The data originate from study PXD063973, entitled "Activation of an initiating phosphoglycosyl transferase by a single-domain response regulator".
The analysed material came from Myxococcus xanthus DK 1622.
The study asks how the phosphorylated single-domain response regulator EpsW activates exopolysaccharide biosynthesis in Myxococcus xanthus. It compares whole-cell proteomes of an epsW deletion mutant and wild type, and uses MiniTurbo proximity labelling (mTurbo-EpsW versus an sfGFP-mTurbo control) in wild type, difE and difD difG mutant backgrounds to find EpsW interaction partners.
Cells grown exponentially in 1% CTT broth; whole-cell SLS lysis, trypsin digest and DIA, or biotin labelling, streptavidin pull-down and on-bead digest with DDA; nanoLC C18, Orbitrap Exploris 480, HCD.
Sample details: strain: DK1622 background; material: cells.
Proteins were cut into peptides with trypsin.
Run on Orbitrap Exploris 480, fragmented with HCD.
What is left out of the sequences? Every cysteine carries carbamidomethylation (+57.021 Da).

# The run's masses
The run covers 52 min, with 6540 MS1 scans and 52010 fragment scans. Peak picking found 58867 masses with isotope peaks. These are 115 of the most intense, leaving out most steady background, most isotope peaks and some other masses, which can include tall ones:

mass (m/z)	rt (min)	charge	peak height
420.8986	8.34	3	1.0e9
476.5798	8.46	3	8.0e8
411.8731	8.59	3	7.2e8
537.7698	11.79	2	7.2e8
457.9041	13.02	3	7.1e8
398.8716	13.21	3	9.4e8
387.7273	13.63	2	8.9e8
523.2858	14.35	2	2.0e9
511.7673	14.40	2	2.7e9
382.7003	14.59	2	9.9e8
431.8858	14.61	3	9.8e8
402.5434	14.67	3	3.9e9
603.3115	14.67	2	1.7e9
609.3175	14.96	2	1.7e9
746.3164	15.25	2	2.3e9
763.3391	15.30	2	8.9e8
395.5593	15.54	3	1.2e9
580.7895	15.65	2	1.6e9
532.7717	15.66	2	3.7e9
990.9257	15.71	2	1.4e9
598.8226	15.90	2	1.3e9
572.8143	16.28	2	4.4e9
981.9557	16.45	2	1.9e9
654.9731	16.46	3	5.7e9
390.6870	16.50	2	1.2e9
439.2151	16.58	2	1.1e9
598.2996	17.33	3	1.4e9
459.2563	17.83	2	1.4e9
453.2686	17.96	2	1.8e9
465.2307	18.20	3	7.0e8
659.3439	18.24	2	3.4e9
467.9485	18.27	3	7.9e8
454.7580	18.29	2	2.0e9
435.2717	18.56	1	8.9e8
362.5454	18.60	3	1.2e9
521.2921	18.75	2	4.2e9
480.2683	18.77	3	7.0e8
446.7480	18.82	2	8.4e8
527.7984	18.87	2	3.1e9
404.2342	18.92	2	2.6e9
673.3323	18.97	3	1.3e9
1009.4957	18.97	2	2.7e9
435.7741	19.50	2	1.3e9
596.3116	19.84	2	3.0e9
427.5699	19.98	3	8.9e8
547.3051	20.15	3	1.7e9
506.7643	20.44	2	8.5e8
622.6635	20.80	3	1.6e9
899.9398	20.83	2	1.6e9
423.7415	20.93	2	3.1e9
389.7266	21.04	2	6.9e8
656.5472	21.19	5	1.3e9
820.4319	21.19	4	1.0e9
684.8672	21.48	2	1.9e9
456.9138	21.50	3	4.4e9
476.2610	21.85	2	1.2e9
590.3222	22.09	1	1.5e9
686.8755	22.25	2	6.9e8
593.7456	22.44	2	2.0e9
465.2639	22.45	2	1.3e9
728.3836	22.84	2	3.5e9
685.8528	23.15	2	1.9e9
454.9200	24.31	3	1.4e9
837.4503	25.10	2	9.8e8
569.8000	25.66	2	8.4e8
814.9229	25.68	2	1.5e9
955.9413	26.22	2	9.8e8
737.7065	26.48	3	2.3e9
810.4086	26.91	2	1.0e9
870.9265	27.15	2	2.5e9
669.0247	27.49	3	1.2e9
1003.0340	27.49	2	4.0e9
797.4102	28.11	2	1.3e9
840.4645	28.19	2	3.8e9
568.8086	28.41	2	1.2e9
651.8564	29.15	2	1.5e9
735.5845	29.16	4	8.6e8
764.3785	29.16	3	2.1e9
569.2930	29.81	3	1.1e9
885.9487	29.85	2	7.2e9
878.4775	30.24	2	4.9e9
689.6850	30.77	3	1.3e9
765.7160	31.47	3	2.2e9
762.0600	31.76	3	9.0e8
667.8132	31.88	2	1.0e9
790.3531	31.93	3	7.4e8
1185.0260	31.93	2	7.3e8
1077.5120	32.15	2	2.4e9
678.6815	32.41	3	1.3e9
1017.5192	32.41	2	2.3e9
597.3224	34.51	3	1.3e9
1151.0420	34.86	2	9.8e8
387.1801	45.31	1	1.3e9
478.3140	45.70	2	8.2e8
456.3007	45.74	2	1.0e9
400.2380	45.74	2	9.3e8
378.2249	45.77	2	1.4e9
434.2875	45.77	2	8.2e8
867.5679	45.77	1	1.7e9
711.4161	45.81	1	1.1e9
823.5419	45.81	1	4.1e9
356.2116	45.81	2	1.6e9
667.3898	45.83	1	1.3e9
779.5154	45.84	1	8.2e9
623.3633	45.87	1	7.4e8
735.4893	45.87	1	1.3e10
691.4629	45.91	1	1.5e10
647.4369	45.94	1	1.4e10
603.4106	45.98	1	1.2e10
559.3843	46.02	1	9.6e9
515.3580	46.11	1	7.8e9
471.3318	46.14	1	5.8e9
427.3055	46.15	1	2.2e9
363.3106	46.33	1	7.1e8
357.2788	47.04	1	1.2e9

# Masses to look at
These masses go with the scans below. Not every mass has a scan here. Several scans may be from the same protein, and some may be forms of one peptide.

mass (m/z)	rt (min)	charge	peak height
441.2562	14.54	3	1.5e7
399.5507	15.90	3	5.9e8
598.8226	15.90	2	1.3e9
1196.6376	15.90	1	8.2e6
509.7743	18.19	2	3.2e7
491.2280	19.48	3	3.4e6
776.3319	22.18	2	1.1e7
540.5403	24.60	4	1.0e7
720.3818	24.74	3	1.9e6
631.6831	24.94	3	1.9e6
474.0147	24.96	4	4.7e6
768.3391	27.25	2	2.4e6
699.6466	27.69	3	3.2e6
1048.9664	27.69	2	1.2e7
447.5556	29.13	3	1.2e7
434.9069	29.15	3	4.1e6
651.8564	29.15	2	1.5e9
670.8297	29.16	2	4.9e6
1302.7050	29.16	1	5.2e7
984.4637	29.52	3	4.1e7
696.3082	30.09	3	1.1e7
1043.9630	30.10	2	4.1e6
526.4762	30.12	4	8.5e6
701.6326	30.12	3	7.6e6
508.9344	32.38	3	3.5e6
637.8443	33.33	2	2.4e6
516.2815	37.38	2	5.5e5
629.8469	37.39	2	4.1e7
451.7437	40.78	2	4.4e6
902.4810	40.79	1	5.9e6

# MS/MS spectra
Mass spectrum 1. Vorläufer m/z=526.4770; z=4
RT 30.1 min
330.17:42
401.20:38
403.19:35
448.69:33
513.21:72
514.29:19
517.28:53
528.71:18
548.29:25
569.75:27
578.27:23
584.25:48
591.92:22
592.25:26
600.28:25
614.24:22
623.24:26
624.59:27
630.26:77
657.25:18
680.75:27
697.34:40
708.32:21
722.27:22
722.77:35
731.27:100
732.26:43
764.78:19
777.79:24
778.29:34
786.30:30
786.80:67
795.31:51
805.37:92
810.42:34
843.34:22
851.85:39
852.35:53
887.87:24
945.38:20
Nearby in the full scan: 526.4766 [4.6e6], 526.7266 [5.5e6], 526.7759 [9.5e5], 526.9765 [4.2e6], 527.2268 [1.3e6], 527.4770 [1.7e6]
Assigned peaks:
548.29: y4
708.32: y5 +C
805.37: y6 +P
403.19: y6(2+)
680.75: y10(2+)
731.27: y11(2+) +T
795.31: y12(2+) +Q
851.85: y13(2+) +L
330.17: b3 +TLD
401.20: b4 +A
514.29: b5 +L
722.27: y11-18(2+)
722.77: y11-17(2+)
786.30: y12-18(2+)
786.80: y12-17(2+)
843.34: y13-17(2+)
Match: TLDALQTDELCPCNWTK and a calcium ion in place of two protons (+37.947 Da), position not fixed by the fragments, 90%
Source protein: Alkyl hydroperoxide reductase C (ahpC, Q1DC07)

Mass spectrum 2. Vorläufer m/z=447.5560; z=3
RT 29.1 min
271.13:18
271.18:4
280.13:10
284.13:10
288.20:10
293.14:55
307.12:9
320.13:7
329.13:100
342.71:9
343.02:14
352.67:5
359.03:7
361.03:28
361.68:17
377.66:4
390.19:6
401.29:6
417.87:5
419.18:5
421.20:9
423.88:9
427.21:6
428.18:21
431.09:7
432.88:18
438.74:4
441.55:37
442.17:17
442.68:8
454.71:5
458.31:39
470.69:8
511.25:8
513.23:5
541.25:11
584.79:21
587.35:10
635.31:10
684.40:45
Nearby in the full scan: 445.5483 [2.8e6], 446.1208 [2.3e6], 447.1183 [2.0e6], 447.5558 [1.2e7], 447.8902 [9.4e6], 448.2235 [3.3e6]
Assigned peaks:
288.20: y2 +IR
401.29: y3 +I
458.31: y4 +G
587.35: y5 +E
684.40: y6 +P
342.71: y6(2+)
454.71: y8(2+) +AD(+37.95)
511.25: y9(2+) +I
584.79: y10(2+) +F
390.19: y10(3+)
635.31: y11(2+) +T
423.88: y11(3+)
271.18: y2-17
441.55: precursor-18(3+)
Match: ATFIADPEGIIR plus a calcium ion in place of two protons (+37.947 Da), site not determined, 90%
Source protein: Alkyl hydroperoxide reductase C (ahpC, Q1DC07)

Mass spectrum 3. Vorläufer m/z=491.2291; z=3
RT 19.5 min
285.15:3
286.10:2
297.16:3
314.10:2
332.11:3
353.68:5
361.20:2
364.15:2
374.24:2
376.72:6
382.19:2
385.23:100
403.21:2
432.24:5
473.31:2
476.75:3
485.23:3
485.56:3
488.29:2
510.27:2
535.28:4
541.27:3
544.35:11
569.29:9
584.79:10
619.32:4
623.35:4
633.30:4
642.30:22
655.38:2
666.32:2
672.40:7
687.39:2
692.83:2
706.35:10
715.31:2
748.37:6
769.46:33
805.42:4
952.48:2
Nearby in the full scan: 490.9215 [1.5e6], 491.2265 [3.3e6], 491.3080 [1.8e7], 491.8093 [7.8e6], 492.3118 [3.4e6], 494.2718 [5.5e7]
Assigned peaks:
361.20: y2 +WR
432.24: y3 +A
569.29: y4 +H
285.15: y4(2+)
706.35: y5 +H
353.68: y5(2+)
805.42: y6 +V
403.21: y6(2+)
952.48: y7 +F
476.75: y7(2+)
541.27: y8(2+) +E
584.79: y9(2+) +S
642.30: y10(2+) +D
692.83: y11(2+) +T
633.30: y10-18(2+)
286.10: b3-18
485.23: precursor-18(3+)
485.56: precursor-17(3+)
314.10: internal-DSE-18
332.11: internal-DSE
364.15: internal-SEF
Match: STDSEFVHHAWR, 99%
Source protein: Alkyl hydroperoxide reductase C (ahpC, Q1DC07)

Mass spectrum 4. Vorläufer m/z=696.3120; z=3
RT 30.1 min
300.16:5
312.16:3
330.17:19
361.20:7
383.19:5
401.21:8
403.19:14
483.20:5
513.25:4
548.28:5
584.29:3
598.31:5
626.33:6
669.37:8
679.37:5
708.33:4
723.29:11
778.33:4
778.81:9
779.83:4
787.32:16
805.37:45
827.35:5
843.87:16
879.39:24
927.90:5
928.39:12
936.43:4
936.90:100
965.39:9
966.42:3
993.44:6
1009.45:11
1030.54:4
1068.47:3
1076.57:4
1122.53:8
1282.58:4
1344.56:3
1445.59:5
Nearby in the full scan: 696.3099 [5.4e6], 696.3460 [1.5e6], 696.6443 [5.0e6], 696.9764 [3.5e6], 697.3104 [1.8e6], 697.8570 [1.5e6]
Compared with scan 1, the neutral mass is about 15.96 Da lighter. Shared peaks include scan 1's b3, b4, y4, y5, y6 and y6(2+). Moved by the same mass, divided by the ion's charge: scan 1's y11(2+) to 723.29, y12(2+) to 787.32, y13(2+) to 843.87.
Assigned peaks:
548.28: y4
708.33: y5 +C
805.37: y6 +P
403.19: y6(2+)
965.39: y7 +C
483.20: y7(2+)
1445.59: y11
723.29: y11(2+)
787.32: y12(2+) +Q
843.87: y13(2+) +L
879.39: y14(2+) +A
936.90: y15(2+) +D
993.44: y16(2+) +L
330.17: b3 +TLD
401.21: b4 +A
1009.45: b9
1122.53: b10 +L
1282.58: b11 +C
778.33: y12-18(2+)
778.81: y12-17(2+)
927.90: y15-18(2+)
928.39: y15-17(2+)
312.16: b3-18
383.19: b4-18
300.16: internal-LDA
Match: TLDALQTDELCPCNWTK with a sodium ion in place of a proton (+21.982 Da); the site is not settled, 90%
Source protein: Alkyl hydroperoxide reductase C (ahpC, Q1DC07)

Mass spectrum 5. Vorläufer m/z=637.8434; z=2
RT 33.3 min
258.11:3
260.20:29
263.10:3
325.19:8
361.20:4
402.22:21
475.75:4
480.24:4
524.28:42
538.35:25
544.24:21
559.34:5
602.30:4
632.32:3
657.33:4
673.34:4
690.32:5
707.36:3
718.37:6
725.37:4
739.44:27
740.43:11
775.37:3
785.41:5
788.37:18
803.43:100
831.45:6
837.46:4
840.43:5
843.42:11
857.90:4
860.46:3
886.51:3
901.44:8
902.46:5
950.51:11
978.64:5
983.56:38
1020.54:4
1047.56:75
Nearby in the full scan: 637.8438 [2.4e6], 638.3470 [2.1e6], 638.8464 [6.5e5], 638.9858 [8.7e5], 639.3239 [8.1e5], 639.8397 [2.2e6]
Assigned peaks:
260.20: y2 +IK
559.34: y5 +LAD
803.43: y7 +PM(+15.99)
402.22: y7(2+)
950.51: y8 +F
475.75: y8(2+)
1047.56: y9 +P
524.28: y9(2+)
325.19: b3 +NLP
983.56: y9-64
544.24: internal-PM(+15.99)LAD
657.33: internal-PM(+15.99)LADI
673.34: internal-PFPM(+15.99)LA
Match: NLPFPM(+15.99)LADIK, 50%; or NLPFPM(+15.99)LADLK, 50%
Source protein: Alkyl hydroperoxide reductase C (ahpC, Q1DC07)

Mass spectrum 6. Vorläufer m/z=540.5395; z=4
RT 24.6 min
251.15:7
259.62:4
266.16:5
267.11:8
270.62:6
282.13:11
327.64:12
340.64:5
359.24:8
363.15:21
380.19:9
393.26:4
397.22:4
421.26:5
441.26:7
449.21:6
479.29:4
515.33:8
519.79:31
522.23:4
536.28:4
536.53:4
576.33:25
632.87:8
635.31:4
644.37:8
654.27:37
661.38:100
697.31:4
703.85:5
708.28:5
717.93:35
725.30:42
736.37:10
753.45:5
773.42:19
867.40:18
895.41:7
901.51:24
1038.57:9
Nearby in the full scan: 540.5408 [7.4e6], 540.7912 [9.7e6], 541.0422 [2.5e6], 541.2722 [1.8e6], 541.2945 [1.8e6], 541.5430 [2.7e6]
Assigned peaks:
359.24: y3 +ALR
515.33: y5 +GV
644.37: y6 +E
773.42: y7 +E
901.51: y8 +K
1038.57: y9 +H
519.79: y9(2+)
576.33: y10(2+) +L
632.87: y11(2+) +I
661.38: y12(2+) +G
441.26: y12(3+)
717.93: y13(2+) +L
753.45: y14(2+) +A
267.11: b2 +HE
380.19: b3 +L
270.62: b4(2+) +C
654.27: b5 +N
327.64: b5(2+)
725.30: b6 +A
363.15: b6(2+)
895.41: b8 +LG
708.28: b6-17
697.31: a6
536.28: precursor-17(4+)
251.15: internal-LH
266.16: internal-HK
421.26: internal-GILH
536.53: precursor-17(4+) M+1
Match: HELCNALGILHKEEGVALR, 99%
Source protein: Alkyl hydroperoxide reductase C (ahpC, Q1DC07)

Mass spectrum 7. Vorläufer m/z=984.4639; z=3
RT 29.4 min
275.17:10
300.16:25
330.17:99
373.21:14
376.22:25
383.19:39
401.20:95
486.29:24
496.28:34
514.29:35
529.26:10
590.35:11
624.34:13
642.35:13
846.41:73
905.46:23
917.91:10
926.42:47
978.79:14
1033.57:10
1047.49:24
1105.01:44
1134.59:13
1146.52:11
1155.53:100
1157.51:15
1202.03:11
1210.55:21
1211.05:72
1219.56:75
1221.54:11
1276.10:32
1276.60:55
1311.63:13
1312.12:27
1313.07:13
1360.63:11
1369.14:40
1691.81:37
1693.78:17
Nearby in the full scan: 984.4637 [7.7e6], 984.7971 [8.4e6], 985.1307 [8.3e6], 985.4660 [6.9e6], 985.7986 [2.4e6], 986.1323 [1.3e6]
Against scan 1, this peptide measures about 848.49 Da heavier. Recurring here: that scan's b3, b4 and b5. Moved by the same mass, divided by the ion's charge: that scan's y10(2+) to 1105.01 (y18(2+) here), y11(2+) to 1155.53 (y19(2+) here), y12(2+) to 1219.56 (y20(2+) here), y13(2+) to 1276.10 (y21(2+) here).
Assigned peaks:
275.17: y2 +QK
376.22: y3 +T
590.35: y5 +TL
905.46: y8 +GEE
1033.57: y9 +K
1134.59: y10 +T
1691.81: y14
846.41: y14(2+)
926.42: y15(2+) +C
1047.49: y17(2+) +EL
1105.01: y18(2+) +D
1155.53: y19(2+) +T
1219.56: y20(2+) +Q
1276.10: y21(2+) +L
1311.63: y22(2+) +A
1369.14: y23(2+) +D
330.17: b3 +TLD
401.20: b4 +A
514.29: b5 +L
642.35: b6 +Q
917.91: y15-17(2+)
1146.52: y19-18(2+)
1210.55: y20-18(2+)
1211.05: y20-17(2+)
1360.63: y23-17(2+)
383.19: b4-18
496.28: b5-18
624.34: b6-18
373.21: a4
486.29: a5
978.79: precursor-17(3+)
300.16: internal-LDA
1276.60: y21(2+) M+1
1312.12: y22(2+) M+1
Match: TLDALQTDELCPCNWTKGEETLTQK, 99%
Source protein: Alkyl hydroperoxide reductase C (ahpC, Q1DC07)

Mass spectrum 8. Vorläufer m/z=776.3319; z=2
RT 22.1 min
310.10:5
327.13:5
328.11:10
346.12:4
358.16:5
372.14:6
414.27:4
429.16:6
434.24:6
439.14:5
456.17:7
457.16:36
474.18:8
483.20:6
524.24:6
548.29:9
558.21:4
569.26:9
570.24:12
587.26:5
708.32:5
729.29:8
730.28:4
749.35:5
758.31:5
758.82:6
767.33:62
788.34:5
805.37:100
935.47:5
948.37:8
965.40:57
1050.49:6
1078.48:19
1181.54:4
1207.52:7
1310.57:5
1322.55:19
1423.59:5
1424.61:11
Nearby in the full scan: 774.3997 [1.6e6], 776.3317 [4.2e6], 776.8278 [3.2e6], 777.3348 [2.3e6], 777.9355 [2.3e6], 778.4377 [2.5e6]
Relative to scan 4, this peptide measures about 535.26 Da lighter. The peaks in common include that scan's y4, y5, y6, y7 and y7(2+). Shifted by that mass: scan 4's b9 to 474.18 (b4 here), b10 to 587.26 (b5 here).
Assigned peaks:
434.24: y3 +WTK
548.29: y4 +N
708.32: y5 +C
805.37: y6 +P
965.40: y7 +C
483.20: y7(2+)
1078.48: y8 +L
1207.52: y9 +E
1322.55: y10 +D
1423.59: y11 +T
474.18: b4
587.26: b5 +L
788.34: y6-17
948.37: y7-17
327.13: b3-18
328.11: b3-17
456.17: b4-18
457.16: b4-17
569.26: b5-18
570.24: b5-17
729.29: b6-18
730.28: b6-17
767.33: precursor-18(2+)
346.12: internal-TDE
358.16: internal-DEL
372.14: internal-PCN
558.21: internal-PCNW
Match: QTDELCPCNWTK, 99%
Source protein: Alkyl hydroperoxide reductase C (ahpC, Q1DC07)

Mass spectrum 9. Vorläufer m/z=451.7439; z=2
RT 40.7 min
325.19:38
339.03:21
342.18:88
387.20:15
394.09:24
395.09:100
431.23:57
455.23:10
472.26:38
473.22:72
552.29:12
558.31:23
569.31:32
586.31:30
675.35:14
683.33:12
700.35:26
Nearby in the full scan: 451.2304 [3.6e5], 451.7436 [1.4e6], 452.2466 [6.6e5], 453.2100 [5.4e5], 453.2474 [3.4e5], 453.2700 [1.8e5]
Assigned peaks:
431.23: y4
675.35: y6 +PF
325.19: b3 +NLP
472.26: b4 +F
569.31: b5 +P
700.35: b6 +M
455.23: b4-17
683.33: b6-17
342.18: internal-PFP
473.22: internal-PFPM
586.31: internal-PFPML
Match: NLPFPMLA, 98%
Source protein: Alkyl hydroperoxide reductase C (ahpC, Q1DC07)

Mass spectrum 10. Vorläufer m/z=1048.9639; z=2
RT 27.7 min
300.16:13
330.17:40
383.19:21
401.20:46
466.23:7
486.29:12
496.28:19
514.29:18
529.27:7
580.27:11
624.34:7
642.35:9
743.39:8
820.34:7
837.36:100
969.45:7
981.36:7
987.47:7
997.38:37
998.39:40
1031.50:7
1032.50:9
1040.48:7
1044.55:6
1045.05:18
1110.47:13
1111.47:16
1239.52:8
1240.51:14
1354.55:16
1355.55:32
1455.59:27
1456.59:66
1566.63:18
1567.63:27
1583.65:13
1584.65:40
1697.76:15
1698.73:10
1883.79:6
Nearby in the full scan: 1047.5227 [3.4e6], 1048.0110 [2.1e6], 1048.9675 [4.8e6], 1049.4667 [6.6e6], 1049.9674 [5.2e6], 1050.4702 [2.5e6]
Compared with scan 1, this peptide measures about 5.97 Da lighter. Recurring here: scan 1's b3, b4 and b5.
Assigned peaks:
466.23: y3 +W(+31.99)TK
580.27: y4 +N
837.36: y6 +PC
997.38: y7 +C
1110.47: y8 +L
1239.52: y9 +E
1354.55: y10 +D
1455.59: y11 +T
1583.65: y12 +Q
330.17: b3 +TLD
401.20: b4 +A
514.29: b5 +L
642.35: b6 +Q
743.39: b7 +T
987.47: b9 +DE
1566.63: y12-17
383.19: b4-18
496.28: b5-18
624.34: b6-18
969.45: b9-18
486.29: a5
300.16: internal-LDA
998.39: y7 M+1
1111.47: y8 M+1
1567.63: y12-17 M+1
Match: TLDALQTDELCPCNW(+31.99)TK, 90%
Source protein: Alkyl hydroperoxide reductase C (ahpC, Q1DC07)

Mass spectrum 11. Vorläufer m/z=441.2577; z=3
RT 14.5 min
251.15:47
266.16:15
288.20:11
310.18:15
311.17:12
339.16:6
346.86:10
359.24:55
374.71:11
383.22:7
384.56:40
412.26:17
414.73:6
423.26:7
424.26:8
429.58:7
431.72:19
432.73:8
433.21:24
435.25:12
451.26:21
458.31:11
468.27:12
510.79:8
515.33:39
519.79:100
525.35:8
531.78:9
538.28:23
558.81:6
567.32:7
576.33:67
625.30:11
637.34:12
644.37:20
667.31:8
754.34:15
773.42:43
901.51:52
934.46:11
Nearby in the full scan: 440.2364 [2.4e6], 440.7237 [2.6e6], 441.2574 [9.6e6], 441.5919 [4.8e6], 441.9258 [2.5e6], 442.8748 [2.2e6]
Against scan 6, the neutral mass is about 837.38 Da lighter. Shared peaks include scan 6's y3, y5, y6, y7, y8, y9(2+) and y10(2+).
Assigned peaks:
288.20: y2 +LR
359.24: y3 +A
458.31: y4 +V
515.33: y5 +G
644.37: y6 +E
773.42: y7 +E
901.51: y8 +K
451.26: y8(2+)
519.79: y9(2+) +H
346.86: y9(3+)
576.33: y10(2+) +L
384.56: y10(3+)
432.73: b8(2+)
510.79: y9-18(2+)
567.32: y10-18(2+)
251.15: internal-LH
266.16: internal-HK
Match: GILHKEEGVALR, 99%
Source protein: Alkyl hydroperoxide reductase C (ahpC, Q1DC07)

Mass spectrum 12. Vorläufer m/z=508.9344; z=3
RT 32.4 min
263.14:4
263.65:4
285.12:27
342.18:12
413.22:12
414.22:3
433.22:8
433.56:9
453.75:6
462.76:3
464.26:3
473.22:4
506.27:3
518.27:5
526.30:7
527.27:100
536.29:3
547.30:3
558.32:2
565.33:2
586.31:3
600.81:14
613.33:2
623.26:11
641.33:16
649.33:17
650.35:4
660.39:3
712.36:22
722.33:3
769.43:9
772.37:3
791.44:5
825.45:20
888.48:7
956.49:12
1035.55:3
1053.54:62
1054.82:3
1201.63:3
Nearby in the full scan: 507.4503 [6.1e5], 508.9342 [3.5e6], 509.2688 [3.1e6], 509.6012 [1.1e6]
Assigned peaks:
285.12: y2 +HE
413.22: y3 +K
526.30: y4 +I
263.65: y4(2+)
641.33: y5 +D
712.36: y6 +A
825.45: y7 +L
956.49: y8 +M
1053.54: y9 +P
527.27: y9(2+)
600.81: y10(2+) +F
649.33: y11(2+) +P
433.22: y11(3+)
518.27: y9-18(2+)
342.18: internal-PFP
473.22: internal-PFPM
586.31: internal-PFPML
433.56: y11(3+) M+1
Match: NLPFPMLADIKHE, 50%; or NLPFPMLADLKHE, 50%
Source protein: Alkyl hydroperoxide reductase C (ahpC, Q1DC07)

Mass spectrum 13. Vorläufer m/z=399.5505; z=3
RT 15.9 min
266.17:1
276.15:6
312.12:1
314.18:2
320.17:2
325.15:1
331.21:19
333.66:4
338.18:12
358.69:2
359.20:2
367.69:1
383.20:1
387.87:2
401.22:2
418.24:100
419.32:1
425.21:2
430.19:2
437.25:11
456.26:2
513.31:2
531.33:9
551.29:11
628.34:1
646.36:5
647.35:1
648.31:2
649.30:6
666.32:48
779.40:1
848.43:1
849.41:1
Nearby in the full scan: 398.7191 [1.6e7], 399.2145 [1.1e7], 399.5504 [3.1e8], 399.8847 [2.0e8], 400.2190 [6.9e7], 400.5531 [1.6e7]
Assigned peaks:
331.21: y3 +VGR
418.24: y4 +S
531.33: y5 +L
266.17: y5(2+)
646.36: y6 +D
338.18: b3 +HVT
437.25: b4 +V
551.29: b5 +N
666.32: b6 +D
333.66: b6(2+)
779.40: b7 +L
314.18: y3-17
401.22: y4-17
513.31: y5-18
628.34: y6-18
320.17: b3-18
648.31: b6-18
649.30: b6-17
325.15: b6-17(2+)
848.43: b8-18
849.41: b8-17
425.21: b8-17(2+)
430.19: internal-TVND
Match: HVTVNDLSVGR, 99%
Source protein: Alkyl hydroperoxide reductase C (ahpC, Q1DC07)

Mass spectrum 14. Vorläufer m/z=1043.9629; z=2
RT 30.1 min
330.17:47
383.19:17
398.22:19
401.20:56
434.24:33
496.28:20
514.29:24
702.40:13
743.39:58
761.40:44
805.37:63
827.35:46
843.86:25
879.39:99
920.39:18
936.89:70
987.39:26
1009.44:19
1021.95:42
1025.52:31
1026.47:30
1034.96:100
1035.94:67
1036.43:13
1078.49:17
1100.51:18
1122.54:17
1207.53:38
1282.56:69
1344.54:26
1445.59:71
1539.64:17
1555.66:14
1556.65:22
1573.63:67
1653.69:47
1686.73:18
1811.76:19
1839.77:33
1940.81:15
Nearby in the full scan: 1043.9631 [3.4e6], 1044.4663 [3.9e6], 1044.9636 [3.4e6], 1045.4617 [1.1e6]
The same neutral mass as scan 4, at another charge and at about the same time. A modification may sit on another residue here, which would move the fragments between the two sites. Shared peaks include that scan's b9, b10, b11, y6, y11, y13(2+), y14(2+) and y15(2+).
Assigned peaks:
434.24: y3 +WTK
805.37: y6 +PCN
1078.49: y8 +LC
1207.53: y9 +E
1344.54: y10 +D(+21.98)
1445.59: y11 +T
1573.63: y12 +Q
1686.73: y13 +L
843.86: y13(2+)
879.39: y14(2+) +A
936.89: y15(2+) +D
330.17: b3 +TLD
401.20: b4 +A
514.29: b5 +L
743.39: b7 +QT
1009.44: b9 +D(+21.98)E
1122.54: b10 +L
1282.56: b11 +C
1539.64: b13 +PC
1653.69: b14 +N
1839.77: b15 +W
1940.81: b16 +T
1555.66: y12-18
383.19: b4-18
496.28: b5-18
1034.96: precursor-18(2+)
1556.65: y12-18 M+1
Match: TLDALQTDELCPCNWTK and a sodium ion in place of a proton (+21.982 Da), position not fixed by the fragments, 90%
Source protein: Alkyl hydroperoxide reductase C (ahpC, Q1DC07)

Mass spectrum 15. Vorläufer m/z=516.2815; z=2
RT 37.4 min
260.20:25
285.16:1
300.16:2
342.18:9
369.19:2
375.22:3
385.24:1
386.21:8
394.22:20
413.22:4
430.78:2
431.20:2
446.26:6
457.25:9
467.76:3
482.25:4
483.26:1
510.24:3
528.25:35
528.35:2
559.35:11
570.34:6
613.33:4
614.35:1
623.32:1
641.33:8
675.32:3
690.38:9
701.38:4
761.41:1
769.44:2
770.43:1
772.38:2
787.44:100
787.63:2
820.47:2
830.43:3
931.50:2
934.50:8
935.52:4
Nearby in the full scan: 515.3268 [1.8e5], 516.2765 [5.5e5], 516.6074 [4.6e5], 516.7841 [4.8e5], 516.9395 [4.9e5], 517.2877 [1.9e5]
Assigned peaks:
260.20: y2 +IK
375.22: y3 +D
446.26: y4 +A
559.35: y5 +L
690.38: y6 +M
787.44: y7 +P
394.22: y7(2+)
934.50: y8 +F
467.76: y8(2+)
342.18: b3 +PFP
772.38: b7
300.16: internal-LAD
413.22: internal-PMLA
528.25: internal-PMLAD
641.33: internal-PMLADI
Match: PFPMLADIK, 50%; or PFPMLADLK, 50%
Source protein: Alkyl hydroperoxide reductase C (ahpC, Q1DC07)

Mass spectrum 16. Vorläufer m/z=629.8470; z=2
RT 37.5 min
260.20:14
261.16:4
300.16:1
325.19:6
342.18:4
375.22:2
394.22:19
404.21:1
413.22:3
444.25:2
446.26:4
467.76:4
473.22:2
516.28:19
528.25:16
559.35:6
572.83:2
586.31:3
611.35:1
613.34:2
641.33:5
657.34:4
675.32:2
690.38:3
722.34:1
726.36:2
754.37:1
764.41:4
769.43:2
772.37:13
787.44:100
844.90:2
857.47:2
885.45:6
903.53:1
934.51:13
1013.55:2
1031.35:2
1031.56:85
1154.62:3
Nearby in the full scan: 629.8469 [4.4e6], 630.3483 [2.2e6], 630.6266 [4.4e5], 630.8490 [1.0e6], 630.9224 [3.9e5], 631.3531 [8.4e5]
Assigned peaks:
260.20: y2 +IK
375.22: y3 +D
446.26: y4 +A
559.35: y5 +L
690.38: y6 +M
787.44: y7 +P
394.22: y7(2+)
934.51: y8 +F
467.76: y8(2+)
1031.56: y9 +P
516.28: y9(2+)
572.83: y10(2+) +L
325.19: b3 +NLP
769.43: y7-18
1013.55: y9-18
300.16: internal-LAD
342.18: internal-PFP
413.22: internal-PMLA
473.22: internal-PFPM
528.25: internal-PMLAD
586.31: internal-PFPML
641.33: internal-PMLADI
657.34: internal-PFPMLA
Match: NLPFPMLADIK, 50%; or NLPFPMLADLK, 50%
Source protein: Alkyl hydroperoxide reductase C (ahpC, Q1DC07)

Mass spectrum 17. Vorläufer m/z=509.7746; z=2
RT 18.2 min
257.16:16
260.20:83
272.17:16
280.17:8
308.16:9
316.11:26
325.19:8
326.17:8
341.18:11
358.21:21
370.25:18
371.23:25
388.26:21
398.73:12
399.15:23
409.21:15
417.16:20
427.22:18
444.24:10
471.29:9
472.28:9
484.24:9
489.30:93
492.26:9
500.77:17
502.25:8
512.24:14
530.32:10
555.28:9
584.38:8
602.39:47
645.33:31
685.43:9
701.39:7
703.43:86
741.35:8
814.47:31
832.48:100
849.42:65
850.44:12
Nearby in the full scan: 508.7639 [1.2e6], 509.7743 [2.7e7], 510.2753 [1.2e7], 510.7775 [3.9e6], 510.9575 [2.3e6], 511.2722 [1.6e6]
Assigned peaks:
260.20: y2 +KL
388.26: y3 +Q
489.30: y4 +T
602.39: y5 +L
703.43: y6 +T
832.48: y7 +E
316.11: b3 +GEE
417.16: b4 +T
370.25: y3-18
371.23: y3-17
471.29: y4-18
472.28: y4-17
584.38: y5-18
814.47: y7-18
399.15: b4-18
512.24: b5-18
741.35: b7-18
500.77: precursor-18(2+)
257.16: internal-QK
358.21: internal-TQK
444.24: internal-TLTQ
Match: GEETLTQKL, 99%
Source protein: Alkyl hydroperoxide reductase C (ahpC, Q1DC07)

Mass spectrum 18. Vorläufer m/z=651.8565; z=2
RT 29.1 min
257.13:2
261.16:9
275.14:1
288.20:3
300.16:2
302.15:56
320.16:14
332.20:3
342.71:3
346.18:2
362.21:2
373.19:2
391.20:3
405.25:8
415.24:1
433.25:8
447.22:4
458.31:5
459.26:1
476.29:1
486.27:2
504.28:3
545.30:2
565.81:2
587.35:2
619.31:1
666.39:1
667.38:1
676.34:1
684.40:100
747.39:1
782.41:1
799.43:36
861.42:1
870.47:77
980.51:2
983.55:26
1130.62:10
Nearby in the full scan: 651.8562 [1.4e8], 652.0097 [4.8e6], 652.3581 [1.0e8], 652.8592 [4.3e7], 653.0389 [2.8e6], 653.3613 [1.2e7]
Relative to scan 2, the neutral mass is about 37.95 Da lighter. The peaks in common include that scan's y2, y4, y5, y6 and y6(2+). Shifted by that mass, divided by the ion's charge: scan 2's y10(2+) to 565.81.
Assigned peaks:
288.20: y2 +IR
458.31: y4 +GI
587.35: y5 +E
684.40: y6 +P
342.71: y6(2+)
799.43: y7 +D
870.47: y8 +A
983.55: y9 +I
1130.62: y10 +F
565.81: y10(2+)
320.16: b3 +ATF
433.25: b4 +I
504.28: b5 +A
619.31: b6 +D
666.39: y6-18
667.38: y6-17
782.41: y7-17
302.15: b3-18
415.24: b4-18
486.27: b5-18
405.25: a4
476.29: a5
261.16: internal-FI
300.16: internal-IAD
332.20: internal-FIA
362.21: internal-TFI
447.22: internal-FIAD
Match: ATFIADPEGIIR, 99%
Source protein: Alkyl hydroperoxide reductase C (ahpC, Q1DC07)

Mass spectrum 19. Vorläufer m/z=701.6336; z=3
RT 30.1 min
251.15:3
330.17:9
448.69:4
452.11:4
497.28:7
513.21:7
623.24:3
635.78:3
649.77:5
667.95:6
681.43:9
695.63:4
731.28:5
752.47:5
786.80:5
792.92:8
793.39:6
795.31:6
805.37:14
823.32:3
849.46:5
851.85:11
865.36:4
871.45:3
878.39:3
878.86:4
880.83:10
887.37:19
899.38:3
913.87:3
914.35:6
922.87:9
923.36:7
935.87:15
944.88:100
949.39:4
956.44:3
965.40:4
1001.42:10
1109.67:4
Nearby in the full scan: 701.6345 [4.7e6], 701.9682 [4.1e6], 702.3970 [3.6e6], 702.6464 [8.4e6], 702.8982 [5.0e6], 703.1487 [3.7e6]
Same neutral mass as scan 1, at another charge and at about the same time. Recurring here: that scan's b3, y6, y11(2+), y12(2+) and y13(2+).
Assigned peaks:
805.37: y6
965.40: y7 +C
731.28: y11(2+)
795.31: y12(2+) +Q
851.85: y13(2+) +L
887.37: y14(2+) +A
944.88: y15(2+) +D
1001.42: y16(2+) +L
667.95: y16(3+)
330.17: b3 +TLD
786.80: y12-17(2+)
878.86: y14-17(2+)
935.87: y15-18(2+)
695.63: precursor-18(3+)
Match: TLDALQTDELCPCNWTK plus a calcium ion in place of two protons (+37.947 Da), site not determined, 90%
Source protein: Alkyl hydroperoxide reductase C (ahpC, Q1DC07)

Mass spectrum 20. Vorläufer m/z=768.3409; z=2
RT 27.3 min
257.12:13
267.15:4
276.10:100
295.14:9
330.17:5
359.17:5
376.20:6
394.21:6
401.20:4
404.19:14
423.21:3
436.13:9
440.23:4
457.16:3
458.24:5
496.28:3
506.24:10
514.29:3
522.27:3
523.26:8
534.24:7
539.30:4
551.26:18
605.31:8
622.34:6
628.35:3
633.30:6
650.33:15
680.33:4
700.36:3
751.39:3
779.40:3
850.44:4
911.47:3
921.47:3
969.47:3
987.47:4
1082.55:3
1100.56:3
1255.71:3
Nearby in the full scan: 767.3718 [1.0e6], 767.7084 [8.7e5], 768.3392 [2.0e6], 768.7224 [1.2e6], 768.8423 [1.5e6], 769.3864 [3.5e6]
Compared with scan 7, the neutral mass is about 1415.70 Da lighter. The peaks in common include scan 7's b3, b4 and b5.
Assigned peaks:
276.10: y2 +PC
436.13: y3 +C
330.17: b3 +TLD
401.20: b4 +A
514.29: b5 +L
987.47: b9
496.28: b5-18
Match: TLDALQTDELCPC, 99%
Source protein: Alkyl hydroperoxide reductase C (ahpC, Q1DC07)

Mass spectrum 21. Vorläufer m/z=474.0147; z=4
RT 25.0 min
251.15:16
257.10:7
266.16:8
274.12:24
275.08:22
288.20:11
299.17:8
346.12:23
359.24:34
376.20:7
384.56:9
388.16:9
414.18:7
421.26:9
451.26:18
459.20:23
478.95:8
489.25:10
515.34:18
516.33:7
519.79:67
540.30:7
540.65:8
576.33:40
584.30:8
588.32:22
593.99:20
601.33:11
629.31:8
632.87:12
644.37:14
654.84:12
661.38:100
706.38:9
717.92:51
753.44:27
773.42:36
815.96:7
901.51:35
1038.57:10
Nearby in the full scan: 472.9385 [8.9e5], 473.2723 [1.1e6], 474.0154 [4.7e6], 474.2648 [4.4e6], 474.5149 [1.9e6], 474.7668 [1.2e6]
Relative to scan 6, the neutral mass is about 266.10 Da lighter. Shared peaks include that scan's y8, y9, y9(2+), y10(2+), y11(2+), y12(2+), y13(2+) and y14(2+). Shifted by that mass: that scan's b5 to 388.16 (b3 here), b6 to 459.20 (b4 here), b8 to 629.31 (b6 here).
Assigned peaks:
288.20: y2 +LR
359.24: y3 +A
644.37: y6 +EGV
773.42: y7 +E
901.51: y8 +K
451.26: y8(2+)
1038.57: y9 +H
519.79: y9(2+)
576.33: y10(2+) +L
384.56: y10(3+)
632.87: y11(2+) +I
661.38: y12(2+) +G
717.92: y13(2+) +L
478.95: y13(3+)
753.44: y14(2+) +A
540.65: y15(3+) +N
593.99: y16(3+) +C
274.12: b2 +LC
388.16: b3 +N
459.20: b4 +A
629.31: b6 +LG
251.15: internal-LH
266.16: internal-HK
275.08: internal-CN
299.17: internal-NAL
346.12: internal-CNA
421.26: internal-GILH
Match: LCNALGILHKEEGVALR, 99%
Source protein: Alkyl hydroperoxide reductase C (ahpC, Q1DC07)

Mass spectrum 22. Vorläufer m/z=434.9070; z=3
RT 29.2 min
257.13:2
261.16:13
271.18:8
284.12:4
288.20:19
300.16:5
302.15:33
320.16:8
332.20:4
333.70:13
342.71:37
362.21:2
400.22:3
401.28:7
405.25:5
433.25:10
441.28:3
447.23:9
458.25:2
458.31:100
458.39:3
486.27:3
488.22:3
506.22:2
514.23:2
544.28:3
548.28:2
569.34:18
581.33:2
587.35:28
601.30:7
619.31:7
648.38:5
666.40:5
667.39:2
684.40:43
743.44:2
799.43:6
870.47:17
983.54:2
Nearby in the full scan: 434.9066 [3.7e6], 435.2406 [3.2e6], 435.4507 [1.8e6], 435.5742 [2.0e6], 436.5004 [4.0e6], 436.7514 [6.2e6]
Same neutral mass as scan 18, in a different charge state and at about the same time. Recurring here: scan 18's b6, y2, y4, y5, y6, y6(2+), y7 and y8.
Assigned peaks:
288.20: y2 +IR
401.28: y3 +I
458.31: y4 +G
587.35: y5 +E
684.40: y6 +P
342.71: y6(2+)
799.43: y7 +D
400.22: y7(2+)
870.47: y8 +A
320.16: b3 +ATF
433.25: b4 +I
619.31: b6 +AD
271.18: y2-17
441.28: y4-17
569.34: y5-18
666.40: y6-18
333.70: y6-18(2+)
302.15: b3-18
486.27: b5-18
601.30: b6-18
405.25: a4
261.16: internal-FI
284.12: internal-ADP
300.16: internal-IAD
332.20: internal-FIA
362.21: internal-TFI
447.23: internal-FIAD
Match: ATFIADPEGIIR, 99%
Source protein: Alkyl hydroperoxide reductase C (ahpC, Q1DC07)

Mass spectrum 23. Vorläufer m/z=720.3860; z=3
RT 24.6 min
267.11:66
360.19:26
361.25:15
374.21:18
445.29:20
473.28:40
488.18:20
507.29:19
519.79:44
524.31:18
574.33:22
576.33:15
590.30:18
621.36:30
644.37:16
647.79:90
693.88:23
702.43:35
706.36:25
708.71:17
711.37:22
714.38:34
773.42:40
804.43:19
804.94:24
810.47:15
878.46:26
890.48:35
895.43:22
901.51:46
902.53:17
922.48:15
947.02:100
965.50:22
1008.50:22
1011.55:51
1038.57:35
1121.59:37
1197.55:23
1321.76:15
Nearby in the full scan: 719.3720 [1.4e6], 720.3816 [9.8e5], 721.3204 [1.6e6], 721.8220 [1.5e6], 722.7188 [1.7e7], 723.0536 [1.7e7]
Same neutral mass as scan 6, at another charge and at about the same time. Shared peaks include scan 6's b2, y6, y7, y8, y9, y9(2+) and y10(2+).
Assigned peaks:
644.37: y6
773.42: y7 +E
901.51: y8 +K
1038.57: y9 +H
519.79: y9(2+)
576.33: y10(2+) +L
1321.76: y12 +GI
810.47: y15(2+) +NAL
890.48: y16(2+) +C
947.02: y17(2+) +L
1011.55: y18(2+) +E
267.11: b2 +HE
1008.50: b9
1121.59: b10 +L
693.88: b12(2+) +HK
714.38: precursor-18(3+)
Match: HELCNALGILHKEEGVALR, 99%
Source protein: Alkyl hydroperoxide reductase C (ahpC, Q1DC07)

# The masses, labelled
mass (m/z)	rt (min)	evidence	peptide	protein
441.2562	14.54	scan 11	GILHKEEGVALR	ahpC
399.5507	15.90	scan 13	HVTVNDLSVGR	ahpC
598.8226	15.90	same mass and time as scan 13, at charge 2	HVTVNDLSVGR	ahpC
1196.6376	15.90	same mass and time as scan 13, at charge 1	HVTVNDLSVGR	ahpC
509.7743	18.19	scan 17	GEETLTQKL	ahpC
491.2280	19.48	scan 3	STDSEFVHHAWR	ahpC
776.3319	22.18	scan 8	QTDELCPCNWTK	ahpC
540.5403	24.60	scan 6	HELCNALGILHKEEGVALR	ahpC
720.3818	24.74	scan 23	HELCNALGILHKEEGVALR	ahpC
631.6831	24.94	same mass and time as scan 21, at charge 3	LCNALGILHKEEGVALR	ahpC
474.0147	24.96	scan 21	LCNALGILHKEEGVALR	ahpC
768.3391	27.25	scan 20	TLDALQTDELCPC	ahpC
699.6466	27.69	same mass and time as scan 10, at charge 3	TLDALQTDELCPCNW(+31.99)TK	ahpC
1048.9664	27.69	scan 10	TLDALQTDELCPCNW(+31.99)TK	ahpC
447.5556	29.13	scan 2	ATFIADPEGIIR plus a calcium ion in place of two protons (+37.947 Da), site not determined	ahpC
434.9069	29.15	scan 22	ATFIADPEGIIR	ahpC
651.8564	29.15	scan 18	ATFIADPEGIIR	ahpC
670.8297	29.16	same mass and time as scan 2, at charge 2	ATFIADPEGIIR and a calcium ion in place of two protons (+37.947 Da), position not fixed by the fragments	ahpC
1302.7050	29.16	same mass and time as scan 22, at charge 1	ATFIADPEGIIR	ahpC
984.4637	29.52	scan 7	TLDALQTDELCPCNWTKGEETLTQK	ahpC
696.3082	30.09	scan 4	TLDALQTDELCPCNWTK with a sodium ion in place of a proton (+21.982 Da); the site is not settled	ahpC
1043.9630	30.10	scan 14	TLDALQTDELCPCNWTK with a sodium ion in place of a proton (+21.982 Da) (unlocalised)	ahpC
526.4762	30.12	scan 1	TLDALQTDELCPCNWTK and a calcium ion in place of two protons (+37.947 Da), position not fixed by the fragments	ahpC
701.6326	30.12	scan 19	TLDALQTDELCPCNWTK, carrying a calcium ion in place of two protons (+37.947 Da) at an undetermined site	ahpC
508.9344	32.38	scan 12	NLPFPMLADIKHE (I or L uncertain)	ahpC
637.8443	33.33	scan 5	NLPFPM(+15.99)LADIK (I or L uncertain)	ahpC
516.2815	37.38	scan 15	PFPMLADIK (I or L uncertain)	ahpC
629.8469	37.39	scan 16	NLPFPMLADIK (I or L uncertain)	ahpC
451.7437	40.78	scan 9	NLPFPMLA	ahpC
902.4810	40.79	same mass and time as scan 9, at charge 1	NLPFPMLA	ahpC

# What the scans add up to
- Scans 1, 2, 3, 4, 5, 6, 7, 8, 9, 10, 11, 12, 13, 14, 15, 16, 17, 18, 19, 20, 21, 22 and 23: 15 peptides of Alkyl hydroperoxide reductase C (ahpC, Q1DC07). These scans cover residues 76-87, 95-147 and 155-180 of its 184 residues.